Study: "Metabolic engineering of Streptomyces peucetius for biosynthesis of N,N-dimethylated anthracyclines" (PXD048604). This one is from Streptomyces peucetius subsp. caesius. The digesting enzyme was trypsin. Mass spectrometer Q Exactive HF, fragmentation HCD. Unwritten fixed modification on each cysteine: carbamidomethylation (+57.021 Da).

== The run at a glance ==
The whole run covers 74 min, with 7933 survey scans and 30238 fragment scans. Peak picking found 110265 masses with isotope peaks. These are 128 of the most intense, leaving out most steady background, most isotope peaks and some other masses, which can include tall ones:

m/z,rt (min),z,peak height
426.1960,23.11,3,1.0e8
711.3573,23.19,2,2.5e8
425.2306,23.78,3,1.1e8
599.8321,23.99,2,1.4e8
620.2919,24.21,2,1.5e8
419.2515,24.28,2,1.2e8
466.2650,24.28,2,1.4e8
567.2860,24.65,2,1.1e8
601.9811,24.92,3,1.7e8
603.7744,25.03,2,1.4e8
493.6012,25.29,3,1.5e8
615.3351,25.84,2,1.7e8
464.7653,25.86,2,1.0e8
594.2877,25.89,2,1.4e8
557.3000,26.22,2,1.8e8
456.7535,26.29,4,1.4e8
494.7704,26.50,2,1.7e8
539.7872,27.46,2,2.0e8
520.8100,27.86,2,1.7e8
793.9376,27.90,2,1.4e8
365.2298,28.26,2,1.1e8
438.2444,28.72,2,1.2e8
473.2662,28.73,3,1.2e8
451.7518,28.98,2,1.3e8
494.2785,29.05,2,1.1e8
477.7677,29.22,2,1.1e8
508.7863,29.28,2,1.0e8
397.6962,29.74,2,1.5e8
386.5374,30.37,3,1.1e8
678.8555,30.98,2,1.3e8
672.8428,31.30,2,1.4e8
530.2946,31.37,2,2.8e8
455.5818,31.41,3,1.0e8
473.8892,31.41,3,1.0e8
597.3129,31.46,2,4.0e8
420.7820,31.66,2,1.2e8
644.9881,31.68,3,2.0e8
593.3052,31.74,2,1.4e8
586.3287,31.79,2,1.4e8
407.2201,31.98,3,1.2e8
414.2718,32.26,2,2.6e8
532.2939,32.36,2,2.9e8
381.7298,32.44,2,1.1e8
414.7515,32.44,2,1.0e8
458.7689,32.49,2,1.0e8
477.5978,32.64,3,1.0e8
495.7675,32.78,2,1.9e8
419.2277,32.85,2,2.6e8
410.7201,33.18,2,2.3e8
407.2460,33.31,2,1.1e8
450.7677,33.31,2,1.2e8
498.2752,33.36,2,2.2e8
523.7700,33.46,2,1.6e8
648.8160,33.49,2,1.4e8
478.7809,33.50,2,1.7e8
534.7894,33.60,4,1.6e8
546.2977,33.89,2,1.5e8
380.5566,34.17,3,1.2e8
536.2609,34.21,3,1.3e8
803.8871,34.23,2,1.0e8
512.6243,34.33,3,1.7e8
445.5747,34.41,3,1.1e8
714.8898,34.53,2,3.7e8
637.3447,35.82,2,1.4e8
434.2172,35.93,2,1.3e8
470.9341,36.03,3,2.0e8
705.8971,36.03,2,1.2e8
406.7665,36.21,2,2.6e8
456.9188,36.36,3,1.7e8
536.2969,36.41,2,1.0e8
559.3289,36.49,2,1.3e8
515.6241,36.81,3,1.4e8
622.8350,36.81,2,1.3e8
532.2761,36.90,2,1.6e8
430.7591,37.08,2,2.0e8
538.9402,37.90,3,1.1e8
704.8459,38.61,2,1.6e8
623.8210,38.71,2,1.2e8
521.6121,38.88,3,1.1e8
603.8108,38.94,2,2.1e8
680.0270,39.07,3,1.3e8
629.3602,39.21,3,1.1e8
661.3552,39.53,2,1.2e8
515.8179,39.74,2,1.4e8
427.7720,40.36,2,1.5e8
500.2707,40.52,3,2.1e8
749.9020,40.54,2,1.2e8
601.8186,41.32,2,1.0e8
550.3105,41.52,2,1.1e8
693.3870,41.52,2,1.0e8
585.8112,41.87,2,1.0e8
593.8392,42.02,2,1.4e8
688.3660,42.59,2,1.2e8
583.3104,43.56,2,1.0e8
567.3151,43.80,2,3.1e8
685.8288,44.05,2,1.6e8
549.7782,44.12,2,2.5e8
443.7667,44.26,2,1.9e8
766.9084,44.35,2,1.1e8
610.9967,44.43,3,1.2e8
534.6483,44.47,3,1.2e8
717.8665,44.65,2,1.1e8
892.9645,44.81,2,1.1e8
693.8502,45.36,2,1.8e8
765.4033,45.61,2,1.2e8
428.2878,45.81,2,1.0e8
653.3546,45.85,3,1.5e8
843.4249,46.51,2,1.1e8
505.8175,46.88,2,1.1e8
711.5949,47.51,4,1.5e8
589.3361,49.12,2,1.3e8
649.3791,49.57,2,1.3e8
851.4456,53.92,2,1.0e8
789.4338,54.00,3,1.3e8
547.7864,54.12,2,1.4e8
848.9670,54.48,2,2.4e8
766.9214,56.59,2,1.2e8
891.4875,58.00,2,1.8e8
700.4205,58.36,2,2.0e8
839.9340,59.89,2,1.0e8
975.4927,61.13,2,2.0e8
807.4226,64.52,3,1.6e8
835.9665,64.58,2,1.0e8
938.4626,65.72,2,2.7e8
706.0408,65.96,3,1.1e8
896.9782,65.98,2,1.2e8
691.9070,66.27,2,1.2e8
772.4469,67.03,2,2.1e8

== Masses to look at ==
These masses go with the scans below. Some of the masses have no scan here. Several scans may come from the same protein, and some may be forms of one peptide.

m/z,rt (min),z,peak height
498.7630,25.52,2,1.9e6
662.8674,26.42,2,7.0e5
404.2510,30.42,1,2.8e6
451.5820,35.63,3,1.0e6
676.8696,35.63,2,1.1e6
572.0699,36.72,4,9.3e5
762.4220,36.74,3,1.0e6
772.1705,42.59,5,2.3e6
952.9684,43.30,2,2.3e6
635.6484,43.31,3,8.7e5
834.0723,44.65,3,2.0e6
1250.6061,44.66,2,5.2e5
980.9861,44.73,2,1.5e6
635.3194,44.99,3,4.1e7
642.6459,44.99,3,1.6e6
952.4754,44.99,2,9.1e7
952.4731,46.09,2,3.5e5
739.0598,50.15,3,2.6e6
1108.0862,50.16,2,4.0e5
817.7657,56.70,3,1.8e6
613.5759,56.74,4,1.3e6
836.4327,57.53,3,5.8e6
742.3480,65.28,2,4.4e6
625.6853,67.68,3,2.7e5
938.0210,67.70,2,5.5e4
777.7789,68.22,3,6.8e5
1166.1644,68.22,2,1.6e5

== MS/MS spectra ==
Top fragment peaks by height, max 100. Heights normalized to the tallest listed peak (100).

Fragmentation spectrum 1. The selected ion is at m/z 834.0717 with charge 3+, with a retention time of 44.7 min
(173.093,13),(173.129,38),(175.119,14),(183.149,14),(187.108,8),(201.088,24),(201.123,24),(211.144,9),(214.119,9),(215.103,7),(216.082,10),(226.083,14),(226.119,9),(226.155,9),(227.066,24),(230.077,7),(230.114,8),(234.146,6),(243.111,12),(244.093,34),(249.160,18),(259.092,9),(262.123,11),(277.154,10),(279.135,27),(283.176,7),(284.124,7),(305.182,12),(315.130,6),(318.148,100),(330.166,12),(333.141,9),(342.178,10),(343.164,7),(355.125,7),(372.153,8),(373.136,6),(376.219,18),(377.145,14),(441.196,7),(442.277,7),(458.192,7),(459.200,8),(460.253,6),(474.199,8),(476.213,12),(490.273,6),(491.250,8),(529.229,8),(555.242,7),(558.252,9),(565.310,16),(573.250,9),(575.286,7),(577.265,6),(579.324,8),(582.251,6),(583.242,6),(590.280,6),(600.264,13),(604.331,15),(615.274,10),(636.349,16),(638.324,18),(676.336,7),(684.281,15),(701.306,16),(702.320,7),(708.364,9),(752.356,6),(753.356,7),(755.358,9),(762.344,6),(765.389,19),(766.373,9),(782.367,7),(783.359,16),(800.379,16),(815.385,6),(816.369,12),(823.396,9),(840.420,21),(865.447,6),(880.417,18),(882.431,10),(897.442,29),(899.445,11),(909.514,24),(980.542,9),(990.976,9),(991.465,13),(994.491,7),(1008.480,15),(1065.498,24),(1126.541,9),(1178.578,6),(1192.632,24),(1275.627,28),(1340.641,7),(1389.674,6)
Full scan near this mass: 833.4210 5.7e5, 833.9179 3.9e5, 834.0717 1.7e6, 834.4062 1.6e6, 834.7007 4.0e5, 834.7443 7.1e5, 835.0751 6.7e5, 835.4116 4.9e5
Identified fragments: y3+ +AEN at 333.141, y5+ +PQ at 558.252, y6+ +G at 615.274, y8+ +PK at 840.420, y9+ +G at 897.442, y11+ +TQ at 1126.541, y13+ +DV at 1340.641, b2+ +SL at 201.123, b3+ +E at 330.166, b5+ +EN at 573.250, b6+ +Q at 701.306, b7+ +V at 800.379, b8+ +V at 899.445, y2-H2O+ at 244.093, y3-H2O+ at 315.130, y8-NH3+ at 823.396, y9-NH3+ at 880.417, y10-NH3+ at 1008.480, b4-H2O+ at 441.196, b5-H2O+ at 555.242, b6-NH3+ at 684.281, b7-H2O+ at 782.367, a2+ at 173.129, int(GPK) at 283.176, int(NQV) at 342.178, int(EEN-H2O) at 355.125, int(ENQ) at 372.153, int(EEN) at 373.136, int(NFD) at 377.145, int(VVNF) at 460.253, int(VNFD) at 476.213, int(PKGPQA) at 579.324
Suggested sequence: SLEENQVVNFDVTQGPKGPQAEN
Reliability: 0.99
Protein: Cold-shock protein (OGH68_21120, A0ABY6ICN0)

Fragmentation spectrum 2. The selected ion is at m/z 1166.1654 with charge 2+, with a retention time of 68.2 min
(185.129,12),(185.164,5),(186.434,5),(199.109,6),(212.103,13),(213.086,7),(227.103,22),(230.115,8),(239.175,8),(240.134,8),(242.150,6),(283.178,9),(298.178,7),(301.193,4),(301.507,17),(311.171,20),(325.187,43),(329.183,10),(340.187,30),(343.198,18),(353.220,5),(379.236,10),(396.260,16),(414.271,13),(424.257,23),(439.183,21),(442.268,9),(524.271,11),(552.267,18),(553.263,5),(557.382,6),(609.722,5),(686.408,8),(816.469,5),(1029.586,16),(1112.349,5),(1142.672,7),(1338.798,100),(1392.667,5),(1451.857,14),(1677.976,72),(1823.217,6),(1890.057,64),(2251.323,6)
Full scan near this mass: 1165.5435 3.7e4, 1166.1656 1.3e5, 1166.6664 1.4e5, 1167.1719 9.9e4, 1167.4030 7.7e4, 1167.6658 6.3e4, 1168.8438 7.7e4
Identified fragments: y5+ at 557.382, y6+ +E at 686.408, y9+ +TLE at 1029.586, y10+ +L at 1142.672, y12+ +PV at 1338.798, y13+ +L at 1451.857, y15+ +PE at 1677.976, y17+ +PD at 1890.057, b2+ +LA at 185.129, b3+ +G at 242.150, b4+ +T at 343.198, b5+ +V at 442.268, b4-H2O+ at 325.187, b5-H2O+ at 424.257, a5+ at 414.271, int(PE-CO) at 199.109, int(AGT-H2O) at 212.103, int(PD) at 213.086, int(PE) at 227.103, int(AGT) at 230.115, int(TVP) at 298.178, int(AGTV) at 329.183, int(PEL) at 340.187, int(PDPE) at 439.183, int(PDPEL) at 552.267
Suggested sequence: LAGTVPDPELPVLTLEELGVIR
Reliability: 0.99

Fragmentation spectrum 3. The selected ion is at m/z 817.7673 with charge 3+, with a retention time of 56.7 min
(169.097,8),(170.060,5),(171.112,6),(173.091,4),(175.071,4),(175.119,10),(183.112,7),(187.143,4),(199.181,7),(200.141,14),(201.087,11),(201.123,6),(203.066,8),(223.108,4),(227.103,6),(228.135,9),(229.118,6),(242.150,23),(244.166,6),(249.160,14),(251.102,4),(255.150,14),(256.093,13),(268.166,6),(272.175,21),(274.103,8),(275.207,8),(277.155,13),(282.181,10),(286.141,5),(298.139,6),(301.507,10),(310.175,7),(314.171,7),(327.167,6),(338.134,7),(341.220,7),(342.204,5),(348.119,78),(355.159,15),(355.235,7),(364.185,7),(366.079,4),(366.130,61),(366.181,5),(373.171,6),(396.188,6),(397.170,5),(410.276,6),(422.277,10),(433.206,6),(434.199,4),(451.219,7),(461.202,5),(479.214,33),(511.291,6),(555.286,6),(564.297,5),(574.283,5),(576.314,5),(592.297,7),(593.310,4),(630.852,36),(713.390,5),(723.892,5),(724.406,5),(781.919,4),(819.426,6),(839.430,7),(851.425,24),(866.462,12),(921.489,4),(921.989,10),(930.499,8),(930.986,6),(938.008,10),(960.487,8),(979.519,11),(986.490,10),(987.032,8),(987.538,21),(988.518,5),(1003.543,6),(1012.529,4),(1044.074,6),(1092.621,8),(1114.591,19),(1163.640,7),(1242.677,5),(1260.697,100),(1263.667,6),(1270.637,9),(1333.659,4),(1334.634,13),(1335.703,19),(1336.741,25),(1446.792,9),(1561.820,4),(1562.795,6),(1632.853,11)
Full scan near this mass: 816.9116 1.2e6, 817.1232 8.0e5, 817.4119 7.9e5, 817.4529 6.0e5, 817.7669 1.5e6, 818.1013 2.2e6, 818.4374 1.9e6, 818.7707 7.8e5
Identified fragments: y2+ +KK at 275.207, y3+ +F at 422.277, y7+ at 851.425, y8+ +K at 979.519, y9+ +L at 1092.621, y10+ +A at 1163.640, y11+ +P at 1260.697, y11++ at 630.852, y13+ +SV at 1446.792, y13++ at 723.892, y14+ +D at 1561.820, y15+ +A at 1632.853, y16++ +V at 866.462, y17++ +Q at 930.499, y18++ +L at 987.032, b2+ +DS at 203.066, b3+ +Y at 366.130, b4+ +L at 479.214, b5+ +L at 592.297, b7+ +QV at 819.426, y11-H2O+ at 1242.677, y17-H2O++ at 921.489, y17-NH3++ at 921.989, b3-H2O+ at 348.119, b4-H2O+ at 461.202, b5-H2O+ at 574.283, b12-H2O+ at 1270.637, a2+ at 175.071, a3+ at 338.134, a4+ at 451.219, int(PA) at 169.097, int(VA) at 171.112, int(QV-CO) at 200.141, int(SY-CO) at 223.108, int(QV) at 228.135, int(LQ) at 242.150, int(YL-CO) at 249.160, int(SY) at 251.102, int(ADS-H2O) at 256.093, int(VPA) at 268.166, int(ADS) at 274.103, int(YL) at 277.155, int(PAL) at 282.181, int(VAD) at 286.141, int(LQV) at 341.220, int(LLQ) at 355.235, int(SYL) at 364.185, int(VADS) at 373.171, int(PALK) at 410.276
Suggested sequence: DSYLLQVADSVPALKGNEEFKK
Reliability: 0.99

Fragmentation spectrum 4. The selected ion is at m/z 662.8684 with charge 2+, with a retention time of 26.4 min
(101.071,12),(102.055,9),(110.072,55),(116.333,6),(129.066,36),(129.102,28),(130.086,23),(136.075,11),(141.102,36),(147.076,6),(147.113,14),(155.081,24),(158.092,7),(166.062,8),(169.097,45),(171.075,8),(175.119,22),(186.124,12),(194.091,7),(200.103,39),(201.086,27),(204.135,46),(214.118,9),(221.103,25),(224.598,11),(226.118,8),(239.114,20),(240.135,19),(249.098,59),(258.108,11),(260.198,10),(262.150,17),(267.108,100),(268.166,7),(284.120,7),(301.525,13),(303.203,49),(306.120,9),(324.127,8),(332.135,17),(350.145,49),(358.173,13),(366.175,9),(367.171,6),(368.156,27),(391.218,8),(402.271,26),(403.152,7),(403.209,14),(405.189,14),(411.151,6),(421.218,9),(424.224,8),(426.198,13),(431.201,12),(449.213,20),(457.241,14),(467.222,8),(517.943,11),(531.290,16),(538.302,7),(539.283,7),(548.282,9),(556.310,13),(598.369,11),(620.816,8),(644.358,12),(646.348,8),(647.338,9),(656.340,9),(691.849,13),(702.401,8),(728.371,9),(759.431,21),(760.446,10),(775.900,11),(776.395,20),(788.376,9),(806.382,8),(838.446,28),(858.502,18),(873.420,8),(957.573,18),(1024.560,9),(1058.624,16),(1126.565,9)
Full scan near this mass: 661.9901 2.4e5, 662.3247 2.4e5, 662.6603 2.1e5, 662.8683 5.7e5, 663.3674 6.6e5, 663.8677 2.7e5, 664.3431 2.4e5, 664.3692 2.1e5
Identified fragments: nothing assigned
Suggested sequence: unknown

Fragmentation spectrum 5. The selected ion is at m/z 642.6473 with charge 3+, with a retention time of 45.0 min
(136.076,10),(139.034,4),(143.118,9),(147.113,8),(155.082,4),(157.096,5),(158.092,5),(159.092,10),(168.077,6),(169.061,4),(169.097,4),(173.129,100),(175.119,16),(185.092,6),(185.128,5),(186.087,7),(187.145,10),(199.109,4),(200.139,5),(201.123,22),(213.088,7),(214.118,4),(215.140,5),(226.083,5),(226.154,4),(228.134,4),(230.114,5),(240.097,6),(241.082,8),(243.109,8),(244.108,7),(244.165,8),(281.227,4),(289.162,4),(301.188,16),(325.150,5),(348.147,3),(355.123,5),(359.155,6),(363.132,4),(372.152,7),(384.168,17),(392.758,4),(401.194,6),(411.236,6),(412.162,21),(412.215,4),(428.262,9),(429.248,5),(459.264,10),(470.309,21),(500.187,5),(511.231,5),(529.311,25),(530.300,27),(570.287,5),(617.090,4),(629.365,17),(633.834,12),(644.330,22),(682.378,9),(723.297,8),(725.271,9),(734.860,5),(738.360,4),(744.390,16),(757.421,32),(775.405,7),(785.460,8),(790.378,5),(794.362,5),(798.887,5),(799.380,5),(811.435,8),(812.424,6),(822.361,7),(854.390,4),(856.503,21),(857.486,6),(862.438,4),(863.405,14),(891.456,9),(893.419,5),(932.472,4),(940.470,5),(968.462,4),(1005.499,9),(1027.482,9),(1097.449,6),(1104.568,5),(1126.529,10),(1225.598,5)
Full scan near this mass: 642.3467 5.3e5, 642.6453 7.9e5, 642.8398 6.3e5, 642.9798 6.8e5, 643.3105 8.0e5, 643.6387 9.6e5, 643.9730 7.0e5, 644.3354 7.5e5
Identified fragments: y1+ +K at 147.113, y2+ +P at 244.165, y3+ +G at 301.188, y4+ +Q at 429.248, y5+ +T at 530.300, y6+ +V at 629.365, y7+ +D at 744.390, y8+ +F at 891.456, y9+ +N at 1005.499, y10+ +V at 1104.568, y14++ at 798.887, y15++ +E at 863.405, b2+ +SL at 201.123, b6+ at 723.297, b7+ +V at 822.361, y2-H2O+ at 226.154, y4-H2O+ at 411.236, y4-NH3+ at 412.215, y14-NH3++ at 790.378, y15-H2O++ at 854.390, a2+ at 173.129, a7+ at 794.362
Suggested sequence: SLEENQVVNFDVTQGPK with a sodium ion in place of a proton (+21.982 Da) (unlocalised)
Reliability: 0.90
Protein: Cold-shock protein (OGH68_21120, A0ABY6ICN0)

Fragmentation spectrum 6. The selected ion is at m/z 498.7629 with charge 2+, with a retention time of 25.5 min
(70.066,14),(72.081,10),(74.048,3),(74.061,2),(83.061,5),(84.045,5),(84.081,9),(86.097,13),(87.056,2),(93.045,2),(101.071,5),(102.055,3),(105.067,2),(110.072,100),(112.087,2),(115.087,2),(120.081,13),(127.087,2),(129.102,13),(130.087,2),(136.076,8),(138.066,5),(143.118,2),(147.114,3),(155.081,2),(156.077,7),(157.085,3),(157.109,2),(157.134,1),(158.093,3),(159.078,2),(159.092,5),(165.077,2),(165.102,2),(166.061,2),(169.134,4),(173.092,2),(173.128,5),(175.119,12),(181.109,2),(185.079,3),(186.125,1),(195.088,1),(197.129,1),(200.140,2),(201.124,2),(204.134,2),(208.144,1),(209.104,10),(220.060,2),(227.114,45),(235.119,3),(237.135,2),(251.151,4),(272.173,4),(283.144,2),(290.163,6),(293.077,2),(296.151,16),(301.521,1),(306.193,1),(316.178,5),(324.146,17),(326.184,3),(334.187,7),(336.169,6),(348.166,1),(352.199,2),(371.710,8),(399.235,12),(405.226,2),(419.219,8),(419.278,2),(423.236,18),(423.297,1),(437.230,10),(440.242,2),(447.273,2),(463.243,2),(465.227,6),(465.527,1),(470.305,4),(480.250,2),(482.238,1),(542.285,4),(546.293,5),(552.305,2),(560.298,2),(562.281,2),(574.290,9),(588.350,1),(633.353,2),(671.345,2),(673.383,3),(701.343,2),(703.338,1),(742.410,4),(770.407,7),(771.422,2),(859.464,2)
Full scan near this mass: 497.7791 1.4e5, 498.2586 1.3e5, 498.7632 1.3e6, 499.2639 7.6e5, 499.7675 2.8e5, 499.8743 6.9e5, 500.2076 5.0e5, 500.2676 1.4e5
Identified fragments: y2+ +HA at 227.114, y3+ +V at 326.184, y4+ +P at 423.236, y5+ +H at 560.298, y6+ +L at 673.383, y7+ +W at 859.464, b2+ +HW at 324.146, b3+ +L at 437.230, b4+ +H at 574.290, b5+ +P at 671.345, b5++ at 336.169, b6+ +V at 770.407, y2-H2O+ at 209.104, y4-H2O+ at 405.226, b3-H2O+ at 419.219, a2+ at 296.151, a4+ at 546.293, int(PV-CO) at 169.134, int(PV) at 197.129, int(HP) at 235.119, int(VH) at 237.135, int(LH) at 251.151, int(HPV) at 334.187, int(LHPV) at 447.273, imm. P at 70.066, imm. V at 72.081, imm. L/I at 86.097, imm. H at 110.072, imm. W at 159.092
Suggested sequence: HWLHPVHA
Reliability: 0.99

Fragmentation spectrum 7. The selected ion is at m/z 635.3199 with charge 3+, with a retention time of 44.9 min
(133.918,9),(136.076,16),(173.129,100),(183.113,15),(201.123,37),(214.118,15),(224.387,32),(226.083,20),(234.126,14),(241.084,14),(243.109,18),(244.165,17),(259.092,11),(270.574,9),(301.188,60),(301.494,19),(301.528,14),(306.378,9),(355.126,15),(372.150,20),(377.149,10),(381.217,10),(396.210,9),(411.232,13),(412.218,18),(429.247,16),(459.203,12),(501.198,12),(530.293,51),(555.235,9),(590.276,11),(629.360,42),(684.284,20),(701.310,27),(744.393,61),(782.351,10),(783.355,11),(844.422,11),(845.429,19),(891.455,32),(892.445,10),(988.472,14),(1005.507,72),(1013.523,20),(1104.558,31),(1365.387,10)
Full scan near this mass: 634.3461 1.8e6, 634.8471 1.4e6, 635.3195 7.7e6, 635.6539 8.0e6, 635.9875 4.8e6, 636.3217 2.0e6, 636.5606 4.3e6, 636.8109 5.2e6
Relative to scan 5, this peptide measures about 21.98 Da lighter. Shared peaks include that scan's y3+, y4+, y5+, y6+, y7+, y8+, y9+ and y10+. Moved by the same mass: that scan's b6+ to 701.310.
Identified fragments: y2+ +PK at 244.165, y3+ +G at 301.188, y4+ +Q at 429.247, y5+ +T at 530.293, y6+ +V at 629.360, y7+ +D at 744.393, y8+ +F at 891.455, y9+ +N at 1005.507, y10+ +V at 1104.558, b2+ +SL at 201.123, b4+ +EE at 459.203, b6+ +NQ at 701.310, y4-H2O+ at 411.232, y4-NH3+ at 412.218, y9-NH3+ at 988.472, b2-H2O+ at 183.113, b5-H2O+ at 555.235, b6-NH3+ at 684.284, b7-NH3+ at 783.355, a2+ at 173.129, int(VN) at 214.118, int(EE-H2O) at 241.084, int(NQ) at 243.109, int(EE) at 259.092, int(ENQ) at 372.150, int(NFD) at 377.149
Suggested sequence: SLEENQVVNFDVTQGPK
Reliability: 0.99
Protein: Cold-shock protein (OGH68_21120, A0ABY6ICN0)

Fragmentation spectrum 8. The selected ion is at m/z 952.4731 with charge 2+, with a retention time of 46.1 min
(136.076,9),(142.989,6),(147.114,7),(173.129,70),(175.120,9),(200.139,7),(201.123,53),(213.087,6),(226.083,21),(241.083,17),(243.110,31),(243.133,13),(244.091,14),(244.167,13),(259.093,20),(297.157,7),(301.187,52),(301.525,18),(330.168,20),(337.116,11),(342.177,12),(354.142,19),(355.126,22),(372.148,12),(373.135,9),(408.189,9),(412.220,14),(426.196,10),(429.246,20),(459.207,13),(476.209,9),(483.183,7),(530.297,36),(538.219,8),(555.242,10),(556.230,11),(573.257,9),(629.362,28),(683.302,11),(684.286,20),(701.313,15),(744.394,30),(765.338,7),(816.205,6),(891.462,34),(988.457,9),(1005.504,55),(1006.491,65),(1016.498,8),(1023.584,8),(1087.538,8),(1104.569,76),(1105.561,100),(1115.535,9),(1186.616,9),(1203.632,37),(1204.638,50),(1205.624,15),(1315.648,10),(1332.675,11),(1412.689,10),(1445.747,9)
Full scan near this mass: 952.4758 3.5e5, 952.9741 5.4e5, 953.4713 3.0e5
The same neutral mass as scan 7, in a different charge state. Shared peaks include scan 7's y3+, y4+, y5+, y6+, y7+, y8+, y9+ and y10+.
Identified fragments: y1+ +K at 147.114, y2+ +P at 244.167, y3+ +G at 301.187, y4+ +Q at 429.246, y5+ +T at 530.297, y6+ +V at 629.362, y7+ +D at 744.394, y8+ +F at 891.462, y9+ +N at 1005.504, y10+ +V at 1104.569, y11+ +V at 1203.632, y13+ +NQ at 1445.747, b2+ +SL at 201.123, b3+ +E at 330.168, b4+ +E at 459.207, b5+ +N at 573.257, b6+ +Q at 701.313, y4-NH3+ at 412.220, y10-NH3+ at 1087.538, y11-NH3+ at 1186.616, b5-H2O+ at 555.242, b5-NH3+ at 556.230, b6-H2O+ at 683.302, b6-NH3+ at 684.286, a2+ at 173.129, int(EN-H2O) at 226.083, int(EE-H2O) at 241.083, int(NQ) at 243.110, int(LE) at 243.133, int(EN) at 244.091, int(EE) at 259.093, int(NQV) at 342.177, int(EEN-H2O) at 355.126, int(EEN) at 373.135, y11+ 13C at 1204.638
Suggested sequence: SLEENQVVNFDVTQGPK
Reliability: 0.99
Protein: Cold-shock protein (OGH68_21120, A0ABY6ICN0)

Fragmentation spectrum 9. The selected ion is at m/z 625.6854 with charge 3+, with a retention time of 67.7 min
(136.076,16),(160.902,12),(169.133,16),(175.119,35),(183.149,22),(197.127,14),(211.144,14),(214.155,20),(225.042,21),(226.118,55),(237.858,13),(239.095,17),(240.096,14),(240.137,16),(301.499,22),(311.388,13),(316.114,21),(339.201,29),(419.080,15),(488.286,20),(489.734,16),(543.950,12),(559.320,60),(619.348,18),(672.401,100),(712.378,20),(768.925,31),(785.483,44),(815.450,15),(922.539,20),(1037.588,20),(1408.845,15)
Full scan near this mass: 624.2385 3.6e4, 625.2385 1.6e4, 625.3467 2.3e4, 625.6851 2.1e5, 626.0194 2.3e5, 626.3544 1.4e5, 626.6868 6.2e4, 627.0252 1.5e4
Identified fragments: y1+ +R at 175.119, y4+ +ALE at 488.286, y5+ +A at 559.320, y6+ +L at 672.401, y7+ +I at 785.483, y8+ +H at 922.539, y9+ +D at 1037.588, y11++ +SL at 619.348, y13++ +AD at 712.378, y14++ +L at 768.925, b2+ +LP at 211.144, b3+ +Q at 339.201, a2+ at 183.149, int(PQ) at 226.118
Suggested sequence: LPQLADSLDHILAALER
Reliability: 0.99
Protein: Helix-turn-helix domain-containing protein (OGH68_30095, A0ABY6IHI0)

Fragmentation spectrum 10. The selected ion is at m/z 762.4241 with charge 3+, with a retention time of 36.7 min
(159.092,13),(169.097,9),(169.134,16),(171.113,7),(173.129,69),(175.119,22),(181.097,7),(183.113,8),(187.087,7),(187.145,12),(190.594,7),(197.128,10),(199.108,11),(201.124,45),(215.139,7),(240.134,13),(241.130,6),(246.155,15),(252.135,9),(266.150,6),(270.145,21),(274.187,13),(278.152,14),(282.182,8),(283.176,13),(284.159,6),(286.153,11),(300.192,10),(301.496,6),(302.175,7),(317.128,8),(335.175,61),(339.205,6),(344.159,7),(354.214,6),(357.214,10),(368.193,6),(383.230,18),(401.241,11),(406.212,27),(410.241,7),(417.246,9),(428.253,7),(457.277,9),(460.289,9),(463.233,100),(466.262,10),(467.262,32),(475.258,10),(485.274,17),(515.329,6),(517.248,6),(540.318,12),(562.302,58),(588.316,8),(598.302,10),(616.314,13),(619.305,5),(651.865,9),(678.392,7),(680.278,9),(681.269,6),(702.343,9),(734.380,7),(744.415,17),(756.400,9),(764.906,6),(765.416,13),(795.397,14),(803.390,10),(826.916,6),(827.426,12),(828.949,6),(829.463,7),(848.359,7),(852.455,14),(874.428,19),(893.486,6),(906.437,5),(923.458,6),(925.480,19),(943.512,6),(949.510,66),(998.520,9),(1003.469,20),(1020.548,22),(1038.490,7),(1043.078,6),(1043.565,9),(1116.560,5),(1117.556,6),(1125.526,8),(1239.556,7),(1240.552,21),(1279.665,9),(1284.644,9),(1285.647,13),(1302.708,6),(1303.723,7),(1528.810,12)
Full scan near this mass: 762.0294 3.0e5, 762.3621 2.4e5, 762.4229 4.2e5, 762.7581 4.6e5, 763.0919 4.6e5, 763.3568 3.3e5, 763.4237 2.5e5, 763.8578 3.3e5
Identified fragments: y1+ +R at 175.119, y5+ at 515.329, y6+ +Y at 678.392, y7+ +S at 765.416, y8+ +S at 852.455, y9+ +P at 949.510, y9++ at 475.258, y10+ +A at 1020.548, y13+ +PGK at 1302.708, y13++ at 651.865, y15+ +PE at 1528.810, y15++ at 764.906, y16++ +K at 828.949, y17++ +E at 893.486, y20++ +SLV at 1043.078, b2+ +VT at 201.124, b4+ +SL at 401.241, y9-H2O++ at 466.262, y15-NH3++ at 756.400, b2-H2O+ at 183.113, b3-H2O+ at 270.145, b4-H2O+ at 383.230, a2+ at 173.129, int(SLV-H2O) at 282.182, int(PGK) at 283.176, int(SLV) at 300.192, int(VEK-H2O) at 339.205, int(PGKA) at 354.214, int(VEK) at 357.214
Suggested sequence: VTSLVEKPEPGKAPSSYAVIGR
Reliability: 0.99

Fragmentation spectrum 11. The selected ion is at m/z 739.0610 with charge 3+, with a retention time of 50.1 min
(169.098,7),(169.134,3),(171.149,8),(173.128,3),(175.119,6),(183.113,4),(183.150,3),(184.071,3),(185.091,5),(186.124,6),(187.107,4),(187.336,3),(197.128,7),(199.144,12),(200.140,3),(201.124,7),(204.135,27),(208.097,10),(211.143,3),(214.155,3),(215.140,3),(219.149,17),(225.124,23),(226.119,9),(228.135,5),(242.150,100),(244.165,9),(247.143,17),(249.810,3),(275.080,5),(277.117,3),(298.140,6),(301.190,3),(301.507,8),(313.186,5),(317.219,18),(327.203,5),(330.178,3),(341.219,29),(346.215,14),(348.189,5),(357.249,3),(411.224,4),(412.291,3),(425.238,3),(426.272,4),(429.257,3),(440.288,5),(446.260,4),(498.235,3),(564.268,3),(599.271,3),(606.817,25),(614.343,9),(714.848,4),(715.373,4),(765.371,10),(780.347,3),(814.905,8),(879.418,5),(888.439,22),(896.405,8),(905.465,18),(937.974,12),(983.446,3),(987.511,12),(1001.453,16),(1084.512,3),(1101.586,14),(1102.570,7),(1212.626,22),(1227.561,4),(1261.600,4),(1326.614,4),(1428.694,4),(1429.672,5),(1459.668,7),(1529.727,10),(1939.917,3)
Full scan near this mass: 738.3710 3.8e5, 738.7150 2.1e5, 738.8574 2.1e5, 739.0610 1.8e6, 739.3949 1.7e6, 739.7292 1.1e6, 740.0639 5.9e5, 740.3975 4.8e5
Identified fragments: y2+ +GK at 204.135, y3+ +L at 317.219, y4+ +E at 446.260, y6+ +PA at 614.343, y11+ at 1212.626, y11++ at 606.817, y13+ +TD at 1428.694, y13++ at 714.848, y14+ +T at 1529.727, y14++ at 765.371, y15++ +V at 814.905, y16++ +F at 888.439, y17++ +V at 937.974, y18++ +V at 987.511, b2+ +LQ at 242.150, b3+ +V at 341.219, b4+ +V at 440.288, y2-H2O+ at 186.124, y2-NH3+ at 187.107, b2-NH3+ at 225.124, a2+ at 214.155, a4+ at 412.291, int(PA) at 169.098, int(VV-CO) at 171.149, int(VT-CO) at 173.128, int(VT-H2O) at 183.113, int(VV) at 199.144, int(QV-CO) at 200.140, int(VT) at 201.124, int(VF-CO) at 219.149, int(QV) at 228.135, int(VF) at 247.143, int(PAE) at 298.140, int(QVV) at 327.203, int(FVT-H2O) at 330.178, int(VVF) at 346.215, int(FVT) at 348.189, int(PAEL) at 411.224
Suggested sequence: LQVVFVTTDPERDTPAELGK
Reliability: 0.99
Protein: SCO family protein (OGH68_18255, A0ABY6I938)

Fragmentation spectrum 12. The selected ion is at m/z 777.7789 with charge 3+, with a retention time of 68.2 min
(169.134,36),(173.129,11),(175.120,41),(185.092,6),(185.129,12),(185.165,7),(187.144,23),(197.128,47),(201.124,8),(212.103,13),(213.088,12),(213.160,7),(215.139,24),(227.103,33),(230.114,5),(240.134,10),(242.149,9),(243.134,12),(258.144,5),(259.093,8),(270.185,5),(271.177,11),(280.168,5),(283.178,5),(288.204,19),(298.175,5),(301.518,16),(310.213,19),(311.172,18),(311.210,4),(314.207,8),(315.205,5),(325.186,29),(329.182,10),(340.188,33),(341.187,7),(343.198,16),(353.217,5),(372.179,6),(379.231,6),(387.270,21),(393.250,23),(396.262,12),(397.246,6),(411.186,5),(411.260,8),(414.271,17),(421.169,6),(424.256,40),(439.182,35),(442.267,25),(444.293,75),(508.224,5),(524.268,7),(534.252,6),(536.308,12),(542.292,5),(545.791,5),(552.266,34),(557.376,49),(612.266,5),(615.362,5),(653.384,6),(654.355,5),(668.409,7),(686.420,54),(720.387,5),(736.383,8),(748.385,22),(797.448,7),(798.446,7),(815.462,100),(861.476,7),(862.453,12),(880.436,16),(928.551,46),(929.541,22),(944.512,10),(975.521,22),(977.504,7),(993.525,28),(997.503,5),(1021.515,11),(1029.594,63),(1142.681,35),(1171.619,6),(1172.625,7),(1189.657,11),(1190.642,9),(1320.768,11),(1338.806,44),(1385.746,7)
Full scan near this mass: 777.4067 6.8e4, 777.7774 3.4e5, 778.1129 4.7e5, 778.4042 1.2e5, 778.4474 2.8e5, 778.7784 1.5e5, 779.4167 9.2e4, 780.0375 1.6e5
Same neutral mass as scan 2, in a different charge state and at about the same time. Shared peaks include scan 2's b3+, b4+, b5+, y5+, y6+, y9+, y10+ and y12+.
Identified fragments: y1+ +R at 175.120, y2+ +I at 288.204, y3+ +V at 387.270, y4+ +G at 444.293, y5+ +L at 557.376, y6+ +E at 686.420, y7+ +E at 815.462, y8+ +L at 928.551, y9+ +T at 1029.594, y10+ +L at 1142.681, y12+ +PV at 1338.806, b2+ +LA at 185.129, b3+ +G at 242.149, b4+ +T at 343.198, b5+ +V at 442.267, b7+ +PD at 654.355, b9+ +PE at 880.436, b10+ +L at 993.525, b12+ +PV at 1189.657, y2-NH3+ at 271.177, y6-H2O+ at 668.409, y7-H2O+ at 797.448, y7-NH3+ at 798.446, b4-H2O+ at 325.186, b5-H2O+ at 424.256, b10-H2O+ at 975.521, a4+ at 315.205, a5+ at 414.271, int(VP-CO) at 169.134, int(TV-CO) at 173.129, int(PD-CO) at 185.092, int(VL-CO) at 185.165, int(LT-CO) at 187.144, int(VP) at 197.128, int(TV) at 201.124, int(AGT-H2O) at 212.103, int(PD) at 213.088, int(VL) at 213.160, int(LT) at 215.139, int(PE) at 227.103, int(AGT) at 230.114, int(GTV-H2O) at 240.134, int(EL) at 243.134, int(GTV) at 258.144, int(EE) at 259.093, int(TVP-H2O) at 280.168, int(TVP) at 298.175, int(LPV) at 310.213, int(VLT) at 314.207, int(AGTV) at 329.182, int(PEL) at 340.188, int(LEE) at 372.179, int(PVLT) at 411.260, int(PDPE) at 439.182, int(PELPV) at 536.308, int(PDPEL) at 552.266, int(PVLTLE) at 653.384
Suggested sequence: LAGTVPDPELPVLTLEELGVIR
Reliability: 0.99

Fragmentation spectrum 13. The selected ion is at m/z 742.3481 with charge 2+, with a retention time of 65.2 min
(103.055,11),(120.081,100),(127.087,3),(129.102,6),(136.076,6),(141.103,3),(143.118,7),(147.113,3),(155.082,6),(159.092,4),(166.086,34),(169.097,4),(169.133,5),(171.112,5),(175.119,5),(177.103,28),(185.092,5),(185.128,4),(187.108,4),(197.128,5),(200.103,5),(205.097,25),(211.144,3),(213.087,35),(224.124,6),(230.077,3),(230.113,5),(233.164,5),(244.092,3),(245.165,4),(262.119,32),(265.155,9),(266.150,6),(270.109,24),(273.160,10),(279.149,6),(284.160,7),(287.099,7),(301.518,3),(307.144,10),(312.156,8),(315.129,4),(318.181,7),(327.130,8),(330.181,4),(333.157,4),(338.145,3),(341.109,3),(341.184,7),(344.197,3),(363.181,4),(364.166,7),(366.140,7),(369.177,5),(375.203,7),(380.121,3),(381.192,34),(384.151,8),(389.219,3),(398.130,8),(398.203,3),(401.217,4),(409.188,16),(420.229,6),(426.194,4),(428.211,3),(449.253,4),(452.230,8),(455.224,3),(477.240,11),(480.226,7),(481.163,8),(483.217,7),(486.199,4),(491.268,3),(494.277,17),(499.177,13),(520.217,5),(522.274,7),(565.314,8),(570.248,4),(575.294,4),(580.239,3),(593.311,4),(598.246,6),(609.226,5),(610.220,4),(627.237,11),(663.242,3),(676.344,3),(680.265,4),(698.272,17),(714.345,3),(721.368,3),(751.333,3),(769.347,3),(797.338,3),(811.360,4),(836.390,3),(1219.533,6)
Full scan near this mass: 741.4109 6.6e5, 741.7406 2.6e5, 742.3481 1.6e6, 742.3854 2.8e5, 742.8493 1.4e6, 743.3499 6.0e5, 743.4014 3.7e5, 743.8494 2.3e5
Identified fragments: y1+ +F at 166.086, y2+ +V at 265.155, y4+ +PD at 477.240, b2+ +GF at 205.097, b3+ +G at 262.119, b4+ +F at 409.188, b5+ +I at 522.274, b6+ +A at 593.311, b7+ +Q at 721.368, b8+ +D at 836.390, b13+ at 1219.533, b6-H2O+ at 575.294, a2+ at 177.103, a4+ at 381.192, a5+ at 494.277, a6+ at 565.314, int(DGG) at 230.077, int(GPD) at 270.109, int(DGGG) at 287.099, int(PDV) at 312.156, int(AQD) at 315.129, int(GFI) at 318.181, int(GGPD) at 327.130, int(GPDV) at 369.177, int(GFIA) at 389.219, imm. F at 120.081
Suggested sequence: GFGFIAQDGGGPDVF
Reliability: 0.99
Protein: Cold-shock protein (OGH68_21120, A0ABY6ICN0)

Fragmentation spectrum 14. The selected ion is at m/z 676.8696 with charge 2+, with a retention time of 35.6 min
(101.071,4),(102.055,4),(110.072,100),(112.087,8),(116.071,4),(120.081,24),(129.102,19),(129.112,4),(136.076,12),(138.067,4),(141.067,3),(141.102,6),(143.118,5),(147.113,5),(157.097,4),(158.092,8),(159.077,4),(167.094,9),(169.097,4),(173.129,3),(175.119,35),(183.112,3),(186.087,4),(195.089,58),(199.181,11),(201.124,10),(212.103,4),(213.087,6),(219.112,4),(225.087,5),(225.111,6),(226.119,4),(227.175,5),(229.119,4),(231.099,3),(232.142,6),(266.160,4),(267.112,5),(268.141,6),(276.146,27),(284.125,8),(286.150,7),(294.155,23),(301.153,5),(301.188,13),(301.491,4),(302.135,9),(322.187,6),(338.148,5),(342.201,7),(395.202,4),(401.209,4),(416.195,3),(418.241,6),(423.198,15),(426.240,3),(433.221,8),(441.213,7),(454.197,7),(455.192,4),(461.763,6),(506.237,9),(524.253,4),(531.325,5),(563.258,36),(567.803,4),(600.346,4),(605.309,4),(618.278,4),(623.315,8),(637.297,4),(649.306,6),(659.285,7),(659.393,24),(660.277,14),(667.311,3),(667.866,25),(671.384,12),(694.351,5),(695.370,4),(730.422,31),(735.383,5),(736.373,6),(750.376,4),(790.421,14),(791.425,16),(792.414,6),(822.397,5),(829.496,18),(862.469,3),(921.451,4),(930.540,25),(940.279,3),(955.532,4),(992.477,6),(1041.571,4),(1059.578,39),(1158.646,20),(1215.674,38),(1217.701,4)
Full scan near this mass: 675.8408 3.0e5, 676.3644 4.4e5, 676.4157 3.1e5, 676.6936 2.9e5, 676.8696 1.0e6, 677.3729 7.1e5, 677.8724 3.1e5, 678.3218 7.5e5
Identified fragments: y1+ +R at 175.119, y4+ +GVS at 418.241, y5+ +L at 531.325, y7+ +GA at 659.393, y8+ +A at 730.422, y9+ +V at 829.496, y10+ +T at 930.540, y11+ +E at 1059.578, y12+ +V at 1158.646, y13+ +G at 1215.674, b2+ +HG at 195.089, b3+ +V at 294.155, b4+ +E at 423.198, b5+ +T at 524.253, b6+ +V at 623.315, b7+ +A at 694.351, y1-NH3+ at 158.092, y4-NH3+ at 401.209, y11-H2O+ at 1041.571, b3-H2O+ at 276.146, b5-H2O+ at 506.237, b6-H2O+ at 605.309, a2+ at 167.094, a3+ at 266.160, a4+ at 395.202, precursor-H2O++ at 667.866, int(GV-CO) at 129.102, int(GV) at 157.097, int(TV-CO) at 173.129, int(TV-H2O) at 183.112, int(TV) at 201.124, int(ET-H2O) at 213.087, int(VE) at 229.119, int(ET) at 231.099, imm. E at 102.055, imm. H at 110.072, imm. R-NH3 at 112.087, imm. R at 129.112
Suggested sequence: HGVETVAGALGVSR
Reliability: 0.99
Protein: Helix-turn-helix domain-containing protein (OGH68_30095, A0ABY6IHI0)

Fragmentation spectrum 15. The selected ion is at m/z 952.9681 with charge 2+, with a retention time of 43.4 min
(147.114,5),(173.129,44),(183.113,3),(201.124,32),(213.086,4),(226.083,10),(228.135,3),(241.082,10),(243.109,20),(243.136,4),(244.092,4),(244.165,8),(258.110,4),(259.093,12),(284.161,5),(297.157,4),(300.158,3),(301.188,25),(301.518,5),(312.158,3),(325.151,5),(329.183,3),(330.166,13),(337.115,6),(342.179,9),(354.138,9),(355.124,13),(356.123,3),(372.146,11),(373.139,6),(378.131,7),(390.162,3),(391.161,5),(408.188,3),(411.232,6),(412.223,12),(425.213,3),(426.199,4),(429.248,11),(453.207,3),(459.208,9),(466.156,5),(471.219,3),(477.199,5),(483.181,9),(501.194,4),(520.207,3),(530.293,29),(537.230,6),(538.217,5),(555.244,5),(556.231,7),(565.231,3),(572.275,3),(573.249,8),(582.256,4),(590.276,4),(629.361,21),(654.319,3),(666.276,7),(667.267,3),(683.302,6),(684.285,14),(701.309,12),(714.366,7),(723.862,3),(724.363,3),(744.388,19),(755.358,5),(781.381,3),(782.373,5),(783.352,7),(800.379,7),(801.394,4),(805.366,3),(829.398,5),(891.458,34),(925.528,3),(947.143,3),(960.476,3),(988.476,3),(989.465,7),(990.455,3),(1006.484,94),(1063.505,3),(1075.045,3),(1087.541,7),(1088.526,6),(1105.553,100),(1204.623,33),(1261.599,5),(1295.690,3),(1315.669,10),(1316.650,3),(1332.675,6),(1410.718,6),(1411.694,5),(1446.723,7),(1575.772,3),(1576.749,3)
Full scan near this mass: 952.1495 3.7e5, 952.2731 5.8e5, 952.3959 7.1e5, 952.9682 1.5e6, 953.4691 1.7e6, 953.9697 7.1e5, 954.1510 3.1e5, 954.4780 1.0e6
Compared with scan 7, this peptide measures about 0.98 Da heavier. The peaks in common include scan 7's b6+, y2+, y3+, y4+, y5+, y6+, y7+ and y8+. Shifted by that mass: scan 7's y9+ to 1006.484, y10+ to 1105.553.
Identified fragments: y1+ +K at 147.114, y2+ +P at 244.165, y3+ +G at 301.188, y4+ +Q at 429.248, y5+ +T at 530.293, y6+ +V at 629.361, y7+ +D at 744.388, y8+ +F at 891.458, y9+ +N[Deamidated] at 1006.484, y10+ +V at 1105.553, y11+ +V at 1204.623, y12+ +Q at 1332.675, y13+ +N at 1446.723, y13++ at 723.862, y14+ +E at 1575.772, b2+ +SL at 201.124, b3+ +E at 330.166, b4+ +E at 459.208, b5+ +N at 573.249, b6+ +Q at 701.309, b7+ +V at 800.379, y3-NH3+ at 284.161, y4-H2O+ at 411.232, y4-NH3+ at 412.223, y9-H2O+ at 988.476, y9-NH3+ at 989.465, y10-H2O+ at 1087.541, y10-NH3+ at 1088.526, b2-H2O+ at 183.113, b3-H2O+ at 312.158, b5-H2O+ at 555.244, b5-NH3+ at 556.231, b6-H2O+ at 683.302, b6-NH3+ at 684.285, b7-H2O+ at 782.373, b7-NH3+ at 783.352, a2+ at 173.129, int(EN-H2O) at 226.083, int(QV) at 228.135, int(EE-H2O) at 241.082, int(NQ) at 243.109, int(LE) at 243.136, int(EN) at 244.092, int(EE) at 259.093, int(VTQ) at 329.183, int(NQV) at 342.179, int(EEN-H2O) at 355.124, int(EEN) at 373.139, int(N[Deamidated]FD) at 378.131, int(ENQV) at 471.219, int(VN[Deamidated]FD) at 477.199, int(EENQ) at 501.194, y13++ 13C at 724.363
Suggested sequence: SLEENQVVN[Deamidated]FDVTQGPK
Reliability: 0.99
Protein: Cold-shock protein (OGH68_21120, A0ABY6ICN0)

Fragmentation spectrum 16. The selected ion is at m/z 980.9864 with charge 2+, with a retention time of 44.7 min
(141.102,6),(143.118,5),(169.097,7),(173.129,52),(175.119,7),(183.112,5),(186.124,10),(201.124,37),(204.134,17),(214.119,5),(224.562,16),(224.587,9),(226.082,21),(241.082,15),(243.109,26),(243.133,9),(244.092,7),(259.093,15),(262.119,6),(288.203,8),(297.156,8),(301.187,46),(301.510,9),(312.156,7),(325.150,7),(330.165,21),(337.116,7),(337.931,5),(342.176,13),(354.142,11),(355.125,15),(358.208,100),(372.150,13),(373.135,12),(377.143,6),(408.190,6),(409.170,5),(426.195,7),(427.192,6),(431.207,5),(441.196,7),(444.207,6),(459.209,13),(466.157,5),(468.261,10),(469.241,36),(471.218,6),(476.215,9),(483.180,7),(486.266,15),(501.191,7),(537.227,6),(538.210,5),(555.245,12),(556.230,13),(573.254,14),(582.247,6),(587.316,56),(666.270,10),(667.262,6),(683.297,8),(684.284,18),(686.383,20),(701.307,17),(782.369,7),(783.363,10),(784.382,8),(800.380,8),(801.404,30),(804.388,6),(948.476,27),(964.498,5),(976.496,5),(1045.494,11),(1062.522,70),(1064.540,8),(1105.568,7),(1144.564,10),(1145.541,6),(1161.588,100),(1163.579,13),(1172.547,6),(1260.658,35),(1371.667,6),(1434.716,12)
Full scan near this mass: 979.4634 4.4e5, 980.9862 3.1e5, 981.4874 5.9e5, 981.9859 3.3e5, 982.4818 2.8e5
Identified fragments: nothing assigned
Suggested sequence: none found

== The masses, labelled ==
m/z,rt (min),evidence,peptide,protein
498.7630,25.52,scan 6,HWLHPVHA,-
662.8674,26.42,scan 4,unlabelled,-
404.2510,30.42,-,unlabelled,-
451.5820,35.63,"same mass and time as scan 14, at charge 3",HGVETVAGALGVSR,Helix-turn-helix domain-containing protein (A0ABY6IHI0)
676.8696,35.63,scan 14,HGVETVAGALGVSR,Helix-turn-helix domain-containing protein (A0ABY6IHI0)
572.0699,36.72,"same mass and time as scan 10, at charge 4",VTSLVEKPEPGKAPSSYAVIGR,-
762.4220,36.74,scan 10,VTSLVEKPEPGKAPSSYAVIGR,-
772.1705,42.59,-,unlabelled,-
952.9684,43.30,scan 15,SLEENQVVN[Deamidated]FDVTQGPK,Cold-shock protein (A0ABY6ICN0)
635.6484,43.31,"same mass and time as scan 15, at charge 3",SLEENQVVN[Deamidated]FDVTQGPK,Cold-shock protein (A0ABY6ICN0)
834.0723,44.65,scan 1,SLEENQVVNFDVTQGPKGPQAEN,Cold-shock protein (A0ABY6ICN0)
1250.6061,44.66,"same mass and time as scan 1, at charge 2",SLEENQVVNFDVTQGPKGPQAEN,Cold-shock protein (A0ABY6ICN0)
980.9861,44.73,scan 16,unlabelled,-
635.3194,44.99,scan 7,SLEENQVVNFDVTQGPK,Cold-shock protein (A0ABY6ICN0)
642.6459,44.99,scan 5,"SLEENQVVNFDVTQGPK, carrying a sodium ion in place of a proton (+21.982 Da) at an undetermined site",Cold-shock protein (A0ABY6ICN0)
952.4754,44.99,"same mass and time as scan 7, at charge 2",SLEENQVVNFDVTQGPK,Cold-shock protein (A0ABY6ICN0)
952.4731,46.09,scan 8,SLEENQVVNFDVTQGPK,Cold-shock protein (A0ABY6ICN0)
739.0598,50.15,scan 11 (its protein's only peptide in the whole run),LQVVFVTTDPERDTPAELGK,SCO family protein (A0ABY6I938) (rests on one peptide)
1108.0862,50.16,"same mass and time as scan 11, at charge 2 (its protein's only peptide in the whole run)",LQVVFVTTDPERDTPAELGK,SCO family protein (A0ABY6I938) (rests on one peptide)
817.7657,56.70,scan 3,DSYLLQVADSVPALKGNEEFKK,-
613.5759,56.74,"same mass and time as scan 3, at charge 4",DSYLLQVADSVPALKGNEEFKK,-
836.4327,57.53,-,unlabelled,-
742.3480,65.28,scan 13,GFGFIAQDGGGPDVF,Cold-shock protein (A0ABY6ICN0)
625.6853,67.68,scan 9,LPQLADSLDHILAALER,Helix-turn-helix domain-containing protein (A0ABY6IHI0)
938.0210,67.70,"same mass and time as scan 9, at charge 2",LPQLADSLDHILAALER,Helix-turn-helix domain-containing protein (A0ABY6IHI0)
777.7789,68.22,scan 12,LAGTVPDPELPVLTLEELGVIR,-
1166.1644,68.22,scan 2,LAGTVPDPELPVLTLEELGVIR,-

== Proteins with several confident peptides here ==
- Scans 1, 5, 7, 8, 13 and 15: 3 peptides of Cold-shock protein (OGH68_21120, A0ABY6ICN0). These scans cover residues 14-28 and 41-63 of its 67 residues.
- Scans 9 and 14: 2 peptides of Helix-turn-helix domain-containing protein (OGH68_30095, A0ABY6IHI0). These scans cover residues 48-64 and 95-108 of its 124 residues.